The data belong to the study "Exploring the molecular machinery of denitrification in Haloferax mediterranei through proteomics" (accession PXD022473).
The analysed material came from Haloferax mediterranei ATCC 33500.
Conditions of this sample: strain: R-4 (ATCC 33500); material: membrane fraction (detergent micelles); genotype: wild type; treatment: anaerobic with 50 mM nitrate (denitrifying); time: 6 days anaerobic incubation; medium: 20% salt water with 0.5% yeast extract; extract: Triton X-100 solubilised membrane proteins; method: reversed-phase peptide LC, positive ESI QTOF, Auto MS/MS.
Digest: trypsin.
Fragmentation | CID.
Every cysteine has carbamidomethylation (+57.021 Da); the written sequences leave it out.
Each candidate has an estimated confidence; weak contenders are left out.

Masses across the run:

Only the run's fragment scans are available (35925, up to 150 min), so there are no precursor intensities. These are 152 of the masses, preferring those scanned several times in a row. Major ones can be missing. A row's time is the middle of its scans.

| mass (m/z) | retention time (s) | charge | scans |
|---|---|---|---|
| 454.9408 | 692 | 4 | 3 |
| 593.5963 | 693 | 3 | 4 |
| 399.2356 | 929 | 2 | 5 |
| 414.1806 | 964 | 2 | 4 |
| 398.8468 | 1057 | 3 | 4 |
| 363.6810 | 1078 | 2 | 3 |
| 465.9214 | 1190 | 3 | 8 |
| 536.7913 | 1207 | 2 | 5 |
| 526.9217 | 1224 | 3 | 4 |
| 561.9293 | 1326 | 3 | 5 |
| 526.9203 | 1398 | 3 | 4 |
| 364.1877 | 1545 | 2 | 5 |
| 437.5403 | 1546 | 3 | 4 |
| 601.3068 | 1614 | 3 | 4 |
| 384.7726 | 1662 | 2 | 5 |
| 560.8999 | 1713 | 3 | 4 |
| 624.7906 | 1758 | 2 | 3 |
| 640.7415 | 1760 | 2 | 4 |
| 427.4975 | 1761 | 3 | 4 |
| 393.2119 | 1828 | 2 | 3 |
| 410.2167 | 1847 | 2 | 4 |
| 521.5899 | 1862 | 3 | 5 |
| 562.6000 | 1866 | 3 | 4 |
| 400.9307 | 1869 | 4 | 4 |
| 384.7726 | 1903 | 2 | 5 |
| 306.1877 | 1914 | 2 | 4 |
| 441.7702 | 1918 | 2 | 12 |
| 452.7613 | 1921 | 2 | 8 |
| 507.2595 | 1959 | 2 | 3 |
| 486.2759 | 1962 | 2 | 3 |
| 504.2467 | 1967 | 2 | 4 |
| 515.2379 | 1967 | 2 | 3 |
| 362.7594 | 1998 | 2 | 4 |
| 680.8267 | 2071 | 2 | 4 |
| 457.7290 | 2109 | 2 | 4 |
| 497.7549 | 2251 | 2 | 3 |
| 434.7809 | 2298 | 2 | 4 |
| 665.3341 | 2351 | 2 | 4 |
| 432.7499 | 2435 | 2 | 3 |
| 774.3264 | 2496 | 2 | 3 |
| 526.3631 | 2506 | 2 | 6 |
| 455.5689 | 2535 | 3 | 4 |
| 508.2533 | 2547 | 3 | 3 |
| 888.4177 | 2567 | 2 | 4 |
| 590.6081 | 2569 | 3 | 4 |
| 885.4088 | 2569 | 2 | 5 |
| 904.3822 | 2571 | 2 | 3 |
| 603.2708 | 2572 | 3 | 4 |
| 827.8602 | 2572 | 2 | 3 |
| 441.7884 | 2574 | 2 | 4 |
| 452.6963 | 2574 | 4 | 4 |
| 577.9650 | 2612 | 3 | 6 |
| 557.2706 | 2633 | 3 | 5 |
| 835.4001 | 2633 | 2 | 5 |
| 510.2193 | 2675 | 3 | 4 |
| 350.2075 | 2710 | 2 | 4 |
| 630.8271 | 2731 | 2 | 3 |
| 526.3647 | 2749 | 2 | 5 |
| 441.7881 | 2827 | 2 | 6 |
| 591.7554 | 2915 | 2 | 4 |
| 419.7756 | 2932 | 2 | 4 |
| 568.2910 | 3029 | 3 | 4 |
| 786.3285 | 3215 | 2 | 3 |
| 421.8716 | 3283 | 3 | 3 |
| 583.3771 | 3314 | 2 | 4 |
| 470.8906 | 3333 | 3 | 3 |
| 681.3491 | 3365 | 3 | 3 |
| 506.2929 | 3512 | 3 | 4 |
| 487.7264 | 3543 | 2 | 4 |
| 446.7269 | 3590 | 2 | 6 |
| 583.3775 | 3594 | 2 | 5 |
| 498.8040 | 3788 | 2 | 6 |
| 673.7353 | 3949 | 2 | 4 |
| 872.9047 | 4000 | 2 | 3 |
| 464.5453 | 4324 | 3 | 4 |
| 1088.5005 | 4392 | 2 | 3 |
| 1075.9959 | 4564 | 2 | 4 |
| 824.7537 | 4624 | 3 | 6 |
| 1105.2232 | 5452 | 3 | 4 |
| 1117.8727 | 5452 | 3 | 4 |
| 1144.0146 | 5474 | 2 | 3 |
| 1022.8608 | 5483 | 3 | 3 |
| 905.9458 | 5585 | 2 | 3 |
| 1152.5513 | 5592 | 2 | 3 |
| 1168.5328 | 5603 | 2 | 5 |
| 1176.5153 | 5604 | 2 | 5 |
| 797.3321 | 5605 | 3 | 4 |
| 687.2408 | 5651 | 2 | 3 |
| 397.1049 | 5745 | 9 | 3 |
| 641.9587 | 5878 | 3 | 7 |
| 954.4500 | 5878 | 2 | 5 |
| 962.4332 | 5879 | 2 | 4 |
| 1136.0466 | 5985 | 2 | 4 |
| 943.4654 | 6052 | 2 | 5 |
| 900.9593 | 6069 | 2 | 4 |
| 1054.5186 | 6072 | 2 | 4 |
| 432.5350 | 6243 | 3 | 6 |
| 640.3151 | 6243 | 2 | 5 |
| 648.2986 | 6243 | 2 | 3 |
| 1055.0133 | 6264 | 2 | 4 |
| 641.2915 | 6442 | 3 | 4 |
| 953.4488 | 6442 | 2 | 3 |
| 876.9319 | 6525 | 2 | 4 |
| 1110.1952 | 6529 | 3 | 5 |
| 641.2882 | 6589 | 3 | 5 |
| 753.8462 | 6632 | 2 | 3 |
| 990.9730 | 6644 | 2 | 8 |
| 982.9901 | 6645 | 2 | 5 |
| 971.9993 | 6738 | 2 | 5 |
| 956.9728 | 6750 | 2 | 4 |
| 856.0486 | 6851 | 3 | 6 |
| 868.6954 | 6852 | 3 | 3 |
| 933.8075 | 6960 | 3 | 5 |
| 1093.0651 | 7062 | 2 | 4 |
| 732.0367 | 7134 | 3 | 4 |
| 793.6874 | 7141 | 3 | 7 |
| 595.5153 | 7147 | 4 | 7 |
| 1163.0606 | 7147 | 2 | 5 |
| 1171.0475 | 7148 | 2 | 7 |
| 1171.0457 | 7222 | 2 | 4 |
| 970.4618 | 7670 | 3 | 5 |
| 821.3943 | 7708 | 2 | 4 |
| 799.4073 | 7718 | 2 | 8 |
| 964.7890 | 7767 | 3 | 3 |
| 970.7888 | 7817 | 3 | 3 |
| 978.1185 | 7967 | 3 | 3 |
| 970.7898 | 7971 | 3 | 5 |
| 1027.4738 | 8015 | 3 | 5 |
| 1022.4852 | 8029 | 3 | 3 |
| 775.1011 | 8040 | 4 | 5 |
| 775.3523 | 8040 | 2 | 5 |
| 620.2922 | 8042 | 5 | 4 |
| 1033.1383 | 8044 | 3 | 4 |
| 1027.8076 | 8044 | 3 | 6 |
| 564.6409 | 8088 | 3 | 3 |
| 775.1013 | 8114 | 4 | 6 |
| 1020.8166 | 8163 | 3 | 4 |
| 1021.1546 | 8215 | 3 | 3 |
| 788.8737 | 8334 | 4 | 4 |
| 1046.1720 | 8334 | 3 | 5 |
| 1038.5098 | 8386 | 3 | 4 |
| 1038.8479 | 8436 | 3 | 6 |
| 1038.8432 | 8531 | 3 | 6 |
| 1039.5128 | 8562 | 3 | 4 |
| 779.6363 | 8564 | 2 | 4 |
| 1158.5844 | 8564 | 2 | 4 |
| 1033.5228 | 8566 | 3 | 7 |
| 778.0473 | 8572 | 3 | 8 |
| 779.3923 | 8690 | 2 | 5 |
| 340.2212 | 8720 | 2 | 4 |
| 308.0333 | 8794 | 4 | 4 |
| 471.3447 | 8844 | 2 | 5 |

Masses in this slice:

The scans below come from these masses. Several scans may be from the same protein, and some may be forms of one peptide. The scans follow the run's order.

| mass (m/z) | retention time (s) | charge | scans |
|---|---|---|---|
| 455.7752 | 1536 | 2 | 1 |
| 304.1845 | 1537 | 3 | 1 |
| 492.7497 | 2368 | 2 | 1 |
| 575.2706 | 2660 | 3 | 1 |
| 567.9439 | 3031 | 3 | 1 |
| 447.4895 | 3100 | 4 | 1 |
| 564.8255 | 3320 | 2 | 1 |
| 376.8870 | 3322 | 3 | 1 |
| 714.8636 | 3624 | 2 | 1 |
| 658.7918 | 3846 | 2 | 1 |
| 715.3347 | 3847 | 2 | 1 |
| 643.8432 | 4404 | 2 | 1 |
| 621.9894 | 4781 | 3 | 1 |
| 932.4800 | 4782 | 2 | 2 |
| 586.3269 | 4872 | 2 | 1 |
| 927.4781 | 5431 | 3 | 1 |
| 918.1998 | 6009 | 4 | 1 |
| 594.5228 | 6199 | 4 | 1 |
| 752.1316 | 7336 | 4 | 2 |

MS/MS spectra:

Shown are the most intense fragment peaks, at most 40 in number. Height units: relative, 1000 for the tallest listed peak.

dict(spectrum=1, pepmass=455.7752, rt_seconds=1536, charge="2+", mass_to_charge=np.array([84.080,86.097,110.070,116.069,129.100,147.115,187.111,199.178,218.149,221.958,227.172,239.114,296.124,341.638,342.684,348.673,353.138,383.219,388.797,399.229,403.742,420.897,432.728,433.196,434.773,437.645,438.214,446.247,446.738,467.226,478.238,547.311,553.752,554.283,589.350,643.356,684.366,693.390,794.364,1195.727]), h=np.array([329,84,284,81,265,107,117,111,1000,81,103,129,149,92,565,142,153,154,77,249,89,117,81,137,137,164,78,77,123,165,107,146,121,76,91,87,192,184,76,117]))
Peptide matches:
1. LLHTIDAK	near certain
Identified fragments:
84.080,imm(K-NH3)
86.097,imm(L/I)
110.070,imm(H)
129.100,y1-H2O
147.115,y1
199.178,a2
218.149,y2
227.172,b2
239.114,HT internal
342.684,y6++
399.229,y7++
467.226,HTID internal
547.311,y5
684.366,y6
693.390,b6

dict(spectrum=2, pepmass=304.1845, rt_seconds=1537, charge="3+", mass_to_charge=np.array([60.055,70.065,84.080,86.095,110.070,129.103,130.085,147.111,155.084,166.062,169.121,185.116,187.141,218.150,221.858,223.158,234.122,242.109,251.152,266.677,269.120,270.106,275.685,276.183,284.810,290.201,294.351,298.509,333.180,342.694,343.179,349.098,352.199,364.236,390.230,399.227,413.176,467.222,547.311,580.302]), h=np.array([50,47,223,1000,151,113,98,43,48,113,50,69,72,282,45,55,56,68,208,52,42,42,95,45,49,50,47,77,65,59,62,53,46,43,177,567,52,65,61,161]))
The same neutral mass as scan 1, in a different charge state and at about the same time. The peaks in common include that scan's y1, y2, y5 and y7++.
Peptide matches:
1. LLHTIDAK	near certain
Identified fragments:
84.080,imm(K-NH3)
86.095,imm(L/I)
110.070,imm(H)
129.103,y1-H2O
130.085,y1-NH3
147.111,y1
218.150,y2
223.158,LH-CO internal
251.152,LH internal
298.509,precursor-NH3+++
333.180,y3
342.694,y6++
352.199,LHT internal
364.236,b3
390.230,y7-H2O++
399.227,y7++
547.311,y5

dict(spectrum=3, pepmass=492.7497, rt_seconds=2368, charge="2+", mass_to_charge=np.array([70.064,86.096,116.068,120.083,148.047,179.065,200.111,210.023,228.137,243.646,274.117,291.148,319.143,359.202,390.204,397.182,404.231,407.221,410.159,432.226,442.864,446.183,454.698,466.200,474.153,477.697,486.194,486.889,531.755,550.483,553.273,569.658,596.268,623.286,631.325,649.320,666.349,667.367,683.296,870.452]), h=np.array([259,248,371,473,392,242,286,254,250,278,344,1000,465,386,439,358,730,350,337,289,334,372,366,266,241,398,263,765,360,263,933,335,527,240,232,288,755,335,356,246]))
Peptide matches:
1. GGGFLYTNR	near certain
Identified fragments:
86.096,imm(L/I)
120.083,imm(F)
291.148,a4
319.143,b4
390.204,y3
404.231,a5
407.221,y6++
432.226,b5
553.273,y4
649.320,y5-NH3
666.349,y5
870.452,y7

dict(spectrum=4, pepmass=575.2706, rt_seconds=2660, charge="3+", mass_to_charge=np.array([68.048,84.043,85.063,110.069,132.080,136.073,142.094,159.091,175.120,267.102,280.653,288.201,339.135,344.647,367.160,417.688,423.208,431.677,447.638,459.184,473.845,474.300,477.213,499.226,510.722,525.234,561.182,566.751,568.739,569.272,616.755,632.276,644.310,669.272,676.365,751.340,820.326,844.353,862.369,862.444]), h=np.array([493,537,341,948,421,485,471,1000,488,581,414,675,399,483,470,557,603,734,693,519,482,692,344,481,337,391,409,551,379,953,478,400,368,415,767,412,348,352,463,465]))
Peptide matches:
1. LHEHDTEWSDSVLR	near certain
Identified fragments:
84.043,imm(E-H2O)
110.069,imm(H)
159.091,imm(W)
175.120,y1
288.201,y2
367.160,b6++
423.208,y7-NH3++
474.300,y4
569.272,precursor-H2O+++
616.755,b10-H2O++
632.276,b5
669.272,b11++
676.365,y6
844.353,b7-H2O
862.369,b7
862.444,y7

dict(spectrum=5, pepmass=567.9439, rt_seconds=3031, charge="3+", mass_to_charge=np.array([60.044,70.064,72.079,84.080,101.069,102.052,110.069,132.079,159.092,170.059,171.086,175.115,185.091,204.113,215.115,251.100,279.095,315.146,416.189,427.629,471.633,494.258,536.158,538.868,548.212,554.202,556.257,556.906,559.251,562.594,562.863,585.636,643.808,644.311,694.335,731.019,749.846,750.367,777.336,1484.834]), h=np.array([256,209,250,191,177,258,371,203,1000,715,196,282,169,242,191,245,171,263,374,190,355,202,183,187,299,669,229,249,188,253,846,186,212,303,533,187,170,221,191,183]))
Peptide matches:
1. WQTPDSGVNHYIER	toss-up
Identified fragments:
60.044,imm(S)
70.064,imm(P)
72.079,imm(V)
110.069,imm(H)
159.092,imm(W)
315.146,b2
416.189,b3
494.258,y8++
643.808,y11++
644.311,y11++ isotope
694.335,y12++
749.846,y13-NH3++

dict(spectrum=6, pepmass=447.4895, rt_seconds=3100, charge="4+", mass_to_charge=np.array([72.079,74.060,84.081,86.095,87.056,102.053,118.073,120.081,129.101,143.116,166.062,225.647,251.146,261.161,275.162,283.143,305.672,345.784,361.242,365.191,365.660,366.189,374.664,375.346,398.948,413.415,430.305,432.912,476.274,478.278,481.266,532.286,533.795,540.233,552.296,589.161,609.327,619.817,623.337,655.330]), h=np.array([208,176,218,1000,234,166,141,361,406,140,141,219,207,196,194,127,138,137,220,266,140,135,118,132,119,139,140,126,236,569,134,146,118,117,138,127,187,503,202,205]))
Peptide matches:
1. IHNIAGDKVESFDLTK	near certain
Identified fragments:
72.079,imm(V)
74.060,y1++
84.081,imm(K-NH3)
86.095,imm(L/I)
87.056,imm(N)
120.081,imm(F)
129.101,y1-H2O
251.146,b2
275.162,b5++
361.242,y3
365.191,b3
476.274,y4
478.278,b4
532.286,b5-NH3
533.795,y9++
619.817,y11++
623.337,y5
655.330,y12++

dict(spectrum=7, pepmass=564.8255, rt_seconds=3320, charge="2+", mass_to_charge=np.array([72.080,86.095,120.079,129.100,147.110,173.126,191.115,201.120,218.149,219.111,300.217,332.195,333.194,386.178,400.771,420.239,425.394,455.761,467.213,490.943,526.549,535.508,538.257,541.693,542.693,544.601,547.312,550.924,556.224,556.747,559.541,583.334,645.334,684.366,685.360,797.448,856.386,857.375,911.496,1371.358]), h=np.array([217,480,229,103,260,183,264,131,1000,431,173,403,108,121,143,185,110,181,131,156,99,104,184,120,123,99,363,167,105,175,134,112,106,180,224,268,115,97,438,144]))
Relative to scan 1, this peptide measures about 218.10 Da heavier. Recurring here: that scan's y2, y5 and y6. Shifted by that mass: scan 1's b6 to 911.496 (b8 here).
Peptide matches:
1. AFLLHTIDAK	near certain
Identified fragments:
86.095,imm(L/I)
120.079,imm(F)
191.115,a2
201.120,y2-NH3
218.149,y2
219.111,b2
332.195,b3
333.194,b6-H2O++
547.312,y5
684.366,y6
797.448,y7
911.496,b8

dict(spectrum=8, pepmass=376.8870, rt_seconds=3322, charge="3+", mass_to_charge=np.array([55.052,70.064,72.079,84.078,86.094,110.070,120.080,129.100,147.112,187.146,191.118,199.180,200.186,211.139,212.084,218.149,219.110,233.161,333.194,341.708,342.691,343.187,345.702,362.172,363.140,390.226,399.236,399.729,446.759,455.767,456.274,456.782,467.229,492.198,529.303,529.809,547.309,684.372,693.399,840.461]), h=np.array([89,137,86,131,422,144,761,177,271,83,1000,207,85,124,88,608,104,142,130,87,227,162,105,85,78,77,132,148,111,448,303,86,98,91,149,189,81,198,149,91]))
Same neutral mass as scan 7, at another charge and at about the same time. Shared peaks include that scan's b2, y2, y5 and y6.
Peptide matches:
1. AFLLHTIDAK	near certain
Identified fragments:
86.094,imm(L/I)
110.070,imm(H)
120.080,imm(F)
129.100,y1-H2O
147.112,y1
191.118,a2
218.149,y2
219.110,b2
333.194,b6-H2O++
342.691,y6++
390.226,y7-H2O++
399.236,y7++
446.759,y8-H2O++
455.767,y8++
529.303,y9++
529.809,y9++ isotope
547.309,y5
684.372,y6

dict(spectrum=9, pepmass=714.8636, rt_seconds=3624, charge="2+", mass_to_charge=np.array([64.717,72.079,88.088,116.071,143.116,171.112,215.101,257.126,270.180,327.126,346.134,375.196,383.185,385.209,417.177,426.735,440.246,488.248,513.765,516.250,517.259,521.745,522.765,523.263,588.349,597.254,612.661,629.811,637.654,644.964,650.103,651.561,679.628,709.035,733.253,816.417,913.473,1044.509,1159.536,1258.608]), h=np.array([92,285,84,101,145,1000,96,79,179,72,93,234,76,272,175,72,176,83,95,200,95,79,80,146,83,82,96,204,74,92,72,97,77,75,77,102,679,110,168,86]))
Peptide matches:
1. AVVDMPNDVIAER	near certain
Identified fragments:
72.079,imm(V)
143.116,a2
171.112,b2
215.101,VD internal
270.180,b3
375.196,y3
385.209,b4
516.250,b5
522.765,y9++
629.811,y11++
816.417,y7
913.473,y8
1044.509,y9
1159.536,y10
1258.608,y11

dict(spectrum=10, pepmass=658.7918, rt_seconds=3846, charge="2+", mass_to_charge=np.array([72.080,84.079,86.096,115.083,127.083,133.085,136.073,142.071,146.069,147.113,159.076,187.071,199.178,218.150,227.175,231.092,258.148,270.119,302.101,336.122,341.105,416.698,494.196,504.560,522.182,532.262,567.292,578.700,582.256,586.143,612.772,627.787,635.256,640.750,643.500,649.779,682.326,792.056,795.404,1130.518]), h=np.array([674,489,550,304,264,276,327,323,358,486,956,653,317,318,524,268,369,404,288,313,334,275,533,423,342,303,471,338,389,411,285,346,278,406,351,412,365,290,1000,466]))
Peptide matches:
1. GEDGYLDYWAK	near certain
Identified fragments:
86.096,imm(L/I)
136.073,imm(Y)
147.113,y1
159.076,a2
187.071,b2
218.150,y2
302.101,b3
336.122,DGY internal
341.105,b4-H2O
522.182,b5
567.292,y4
682.326,y5
795.404,y6
1130.518,y9

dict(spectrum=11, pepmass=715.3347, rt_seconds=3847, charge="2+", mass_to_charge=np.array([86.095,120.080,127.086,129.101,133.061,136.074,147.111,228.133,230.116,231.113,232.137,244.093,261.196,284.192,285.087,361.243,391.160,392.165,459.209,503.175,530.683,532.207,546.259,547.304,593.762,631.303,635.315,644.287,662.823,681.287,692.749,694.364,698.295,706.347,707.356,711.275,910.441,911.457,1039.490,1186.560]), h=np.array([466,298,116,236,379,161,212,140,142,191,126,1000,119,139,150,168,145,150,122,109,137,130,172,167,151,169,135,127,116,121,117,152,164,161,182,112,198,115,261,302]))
Peptide matches:
1. DQFESEFDATLK	very likely
Identified fragments:
86.095,imm(L/I)
120.080,imm(F)
129.101,y1-H2O
147.111,y1
244.093,b2
361.243,y3
391.160,b3
503.175,b4-NH3
547.304,y5
694.364,y6
910.441,y8
1039.490,y9
1186.560,y10

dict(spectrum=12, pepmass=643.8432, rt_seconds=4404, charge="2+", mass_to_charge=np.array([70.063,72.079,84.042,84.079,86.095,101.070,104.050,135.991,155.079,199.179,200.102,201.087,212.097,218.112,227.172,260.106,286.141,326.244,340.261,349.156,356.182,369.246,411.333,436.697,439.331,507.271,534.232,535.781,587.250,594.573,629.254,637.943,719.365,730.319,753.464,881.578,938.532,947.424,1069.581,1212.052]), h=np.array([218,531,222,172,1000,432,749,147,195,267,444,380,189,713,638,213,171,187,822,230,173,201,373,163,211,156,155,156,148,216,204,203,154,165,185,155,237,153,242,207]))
Peptide matches:
1. LLLVGDAAGQMQA	near certain
Identified fragments:
72.079,imm(V)
86.095,imm(L/I)
101.070,imm(Q)
104.050,imm(M)
199.179,a2
200.102,y2-H2O
201.087,y2-NH3
218.112,y2
227.172,b2
260.106,QM internal
326.244,LLV internal
340.261,b3
349.156,y3
411.333,a4
439.331,b4
534.232,y5
753.464,b8
938.532,b10
947.424,y10
1069.581,b11

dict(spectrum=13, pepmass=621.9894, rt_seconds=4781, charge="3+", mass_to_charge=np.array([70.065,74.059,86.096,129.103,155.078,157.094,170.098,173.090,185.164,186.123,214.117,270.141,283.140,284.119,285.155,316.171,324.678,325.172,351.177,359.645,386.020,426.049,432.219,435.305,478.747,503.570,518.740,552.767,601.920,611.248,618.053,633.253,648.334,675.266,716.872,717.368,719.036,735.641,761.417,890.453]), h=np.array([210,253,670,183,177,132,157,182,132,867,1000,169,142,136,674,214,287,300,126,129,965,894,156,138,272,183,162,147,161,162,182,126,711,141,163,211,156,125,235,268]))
Peptide matches:
1. NVAFPATTTAELPADFAK	very likely
Identified fragments:
70.065,imm(P)
74.059,y1++
86.096,imm(L/I)
129.103,y1-H2O
173.090,AT internal
186.123,a2
214.117,b2
285.155,b3
324.678,y6++
432.219,b4
648.334,y6
716.872,y14++
717.368,y14++ isotope
761.417,y7
890.453,y8

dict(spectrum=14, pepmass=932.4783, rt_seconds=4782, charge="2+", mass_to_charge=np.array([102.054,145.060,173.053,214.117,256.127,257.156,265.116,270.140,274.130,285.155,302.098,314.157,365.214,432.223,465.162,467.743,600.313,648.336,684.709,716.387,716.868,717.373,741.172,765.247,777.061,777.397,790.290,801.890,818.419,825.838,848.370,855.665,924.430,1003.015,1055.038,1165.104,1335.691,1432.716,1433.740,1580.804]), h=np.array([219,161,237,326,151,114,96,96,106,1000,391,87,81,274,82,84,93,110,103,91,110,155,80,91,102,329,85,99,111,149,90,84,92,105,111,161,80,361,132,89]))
Same neutral mass as scan 13, at another charge and at about the same time. Recurring here: that scan's b2, b3, b4, y6 and y14++.
Peptide matches:
1. NVAFPATTTAELPADFAK	very likely
Identified fragments:
102.054,imm(E)
214.117,b2
285.155,b3
365.214,y3
432.223,b4
600.313,b6
648.336,y6
716.868,y14++
717.373,y14++ isotope
1335.691,y13
1432.716,y14

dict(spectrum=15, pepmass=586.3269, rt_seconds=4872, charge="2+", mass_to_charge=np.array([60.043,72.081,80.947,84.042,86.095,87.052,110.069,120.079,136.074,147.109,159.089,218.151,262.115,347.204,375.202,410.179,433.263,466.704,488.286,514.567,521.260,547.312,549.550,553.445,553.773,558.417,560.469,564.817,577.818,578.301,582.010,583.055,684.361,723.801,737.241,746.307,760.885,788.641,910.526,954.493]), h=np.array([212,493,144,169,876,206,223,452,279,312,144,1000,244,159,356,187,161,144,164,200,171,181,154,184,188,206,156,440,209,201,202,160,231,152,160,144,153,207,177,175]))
Compared with scan 8, the neutral mass is about 43.00 Da heavier. Recurring here: that scan's y1, y2, y5 and y6. Moved by the same mass: that scan's b2 to 262.115.
Peptide matches:
1. [Carbamyl]-AFLLHTIDAK	very likely
Identified fragments:
86.095,imm(L/I)
110.069,imm(H)
120.079,imm(F)
147.109,y1
218.151,y2
262.115,b2
347.204,a3
375.202,b3
488.286,b4
547.312,y5
577.818,precursor-NH3++
684.361,y6
910.526,y8
954.493,b8

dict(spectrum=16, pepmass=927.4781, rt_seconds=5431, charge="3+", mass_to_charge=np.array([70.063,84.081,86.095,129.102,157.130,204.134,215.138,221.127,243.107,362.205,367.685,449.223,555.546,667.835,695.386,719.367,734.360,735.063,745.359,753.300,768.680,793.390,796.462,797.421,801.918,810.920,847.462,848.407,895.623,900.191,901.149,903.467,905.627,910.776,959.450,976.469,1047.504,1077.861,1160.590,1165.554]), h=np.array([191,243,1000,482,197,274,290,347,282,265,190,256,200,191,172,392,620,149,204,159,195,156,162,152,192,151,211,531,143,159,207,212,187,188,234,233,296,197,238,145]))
Peptide matches:
1. TFDELLKPEFEGTLLAQNPTSSGTGK	very likely
Identified fragments:
70.063,imm(P)
84.081,imm(K-NH3)
86.095,imm(L/I)
129.102,y1-H2O
204.134,y2
215.138,TL internal
221.127,a2
243.107,QN internal
362.205,y4
367.685,y8++
719.367,b6
734.360,y8
745.359,b13-H2O++
801.918,b14-H2O++
810.920,b14++
847.462,b7
848.407,y9
959.450,y10-NH3
976.469,y10
1047.504,y11
1160.590,y12

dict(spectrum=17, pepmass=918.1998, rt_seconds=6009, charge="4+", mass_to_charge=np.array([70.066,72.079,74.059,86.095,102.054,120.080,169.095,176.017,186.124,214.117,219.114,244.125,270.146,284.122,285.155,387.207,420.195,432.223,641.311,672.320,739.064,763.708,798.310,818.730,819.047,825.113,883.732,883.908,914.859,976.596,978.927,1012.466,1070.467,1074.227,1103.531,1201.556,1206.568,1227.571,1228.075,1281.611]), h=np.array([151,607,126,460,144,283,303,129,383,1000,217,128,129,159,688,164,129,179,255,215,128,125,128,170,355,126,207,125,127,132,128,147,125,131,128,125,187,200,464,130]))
Peptide matches:
1. NVAFPATTTAELPADFAK[Carbamyl]YAHEPPEAVTFSYDR	long shot
Identified fragments:
70.066,imm(P)
72.079,imm(V)
74.059,imm(T)
86.095,imm(L/I)
102.054,imm(E)
120.080,imm(F)
169.095,PA internal
186.124,a2
214.117,b2
219.114,AF internal
270.146,PAT internal
284.122,PAD internal
285.155,b3
432.223,b4
641.311,y11++
1012.466,y17++
1070.467,y9-NH3
1103.531,b11
1227.571,y21++
1228.075,y21++ isotope
1281.611,y11

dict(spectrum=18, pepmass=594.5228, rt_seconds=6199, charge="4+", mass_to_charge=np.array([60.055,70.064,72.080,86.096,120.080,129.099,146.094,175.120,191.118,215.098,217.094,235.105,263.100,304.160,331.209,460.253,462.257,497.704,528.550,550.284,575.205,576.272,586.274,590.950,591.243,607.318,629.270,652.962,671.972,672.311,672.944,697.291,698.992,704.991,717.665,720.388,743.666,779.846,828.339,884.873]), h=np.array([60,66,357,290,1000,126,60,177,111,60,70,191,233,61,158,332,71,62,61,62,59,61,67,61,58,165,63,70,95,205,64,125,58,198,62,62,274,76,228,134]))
Peptide matches:
1. FDVGADEGVAHLFSGDLFEGVR + a calcium ion in place of two protons (+37.947 Da) (site open)	toss-up
Identified fragments:
72.080,imm(V)
86.096,imm(L/I)
120.080,imm(F)
175.120,y1
235.105,a2
263.100,b2
304.160,y5++
331.209,y3
460.253,y4
607.318,y5
652.962,y18+++
671.972,y19+++
672.311,y19+++ isotope
704.991,y20+++
828.339,b16++
884.873,b17++

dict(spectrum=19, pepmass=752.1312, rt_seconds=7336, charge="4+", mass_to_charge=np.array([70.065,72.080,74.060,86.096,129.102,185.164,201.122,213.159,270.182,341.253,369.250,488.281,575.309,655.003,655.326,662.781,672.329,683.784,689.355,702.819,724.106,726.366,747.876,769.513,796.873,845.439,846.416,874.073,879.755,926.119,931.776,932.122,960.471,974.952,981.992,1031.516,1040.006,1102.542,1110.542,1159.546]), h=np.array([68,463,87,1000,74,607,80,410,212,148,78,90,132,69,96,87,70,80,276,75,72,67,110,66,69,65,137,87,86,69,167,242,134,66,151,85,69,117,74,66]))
Peptide matches:
1. IVGVTTDELDPITADIIVAADGVNSELAR, carrying a calcium ion in place of two protons (+37.947 Da) at an undetermined site	toss-up
Identified fragments:
70.065,imm(P)
72.080,imm(V)
74.060,imm(T)
86.096,imm(L/I)
185.164,a2
201.122,VT internal
213.159,b2
270.182,b3
341.253,a4
369.250,b4
488.281,y4
575.309,y5
672.329,y6-NH3
689.355,y6
747.876,precursor-NH3++++
845.439,y8
960.471,y9
981.992,y19++
1031.516,y10
1102.542,y11

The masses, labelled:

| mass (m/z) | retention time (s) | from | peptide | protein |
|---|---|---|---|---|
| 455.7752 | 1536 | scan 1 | LLHTIDAK | tppA |
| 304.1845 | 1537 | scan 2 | LLHTIDAK | tppA |
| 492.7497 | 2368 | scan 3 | GGGFLYTNR | ydiS |
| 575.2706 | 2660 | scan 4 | LHEHDTEWSDSVLR | ydiS |
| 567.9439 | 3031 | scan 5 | WQTPDSGVNHYIER (only a guess) | tppA, if the peptide is right |
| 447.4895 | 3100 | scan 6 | IHNIAGDKVESFDLTK | ydiS |
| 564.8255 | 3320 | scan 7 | AFLLHTIDAK | tppA |
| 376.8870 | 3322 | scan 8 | AFLLHTIDAK | tppA |
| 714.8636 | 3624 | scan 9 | AVVDMPNDVIAER | ydiS |
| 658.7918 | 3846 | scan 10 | GEDGYLDYWAK | tppA |
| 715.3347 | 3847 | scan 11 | DQFESEFDATLK | tppA |
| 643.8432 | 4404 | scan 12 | LLLVGDAAGQMQA | ydiS |
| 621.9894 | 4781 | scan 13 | NVAFPATTTAELPADFAK | tppA |
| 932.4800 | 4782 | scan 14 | NVAFPATTTAELPADFAK | tppA |
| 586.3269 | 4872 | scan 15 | [Carbamyl]-AFLLHTIDAK | tppA |
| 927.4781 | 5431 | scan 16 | TFDELLKPEFEGTLLAQNPTSSGTGK | tppA |
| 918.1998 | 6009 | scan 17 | NVAFPATTTAELPADFAK[Carbamyl]YAHEPPEAVTFSYDR (only a guess) | tppA, if the peptide is right |
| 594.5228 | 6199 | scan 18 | FDVGADEGVAHLFSGDLFEGVR with a calcium ion in place of two protons (+37.947 Da) (unlocalised) (only a guess) | ydiS, if the peptide is right |
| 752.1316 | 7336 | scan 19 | IVGVTTDELDPITADIIVAADGVNSELAR and a calcium ion in place of two protons (+37.947 Da), position not fixed by the fragments (only a guess) | ydiS, if the peptide is right |

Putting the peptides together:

- Scans 1, 2, 7, 8, 10, 11, 13, 14, 15 and 16: 6 peptides of ABC transporter substrate-binding protein (tppA, I3R0K5). These scans cover residues 78-89, 186-232 and 327-344 of its 378 residues. Scans 5 and 17 may belong here too.
- Scans 3, 4, 6, 9 and 12: 5 peptides of Flavin-dependent dehydrogenase (ydiS, I3R859). These scans cover residues 82-111, 196-208, 231-239 and 307-319 of its 554 residues. Scans 18 and 19 may belong here too.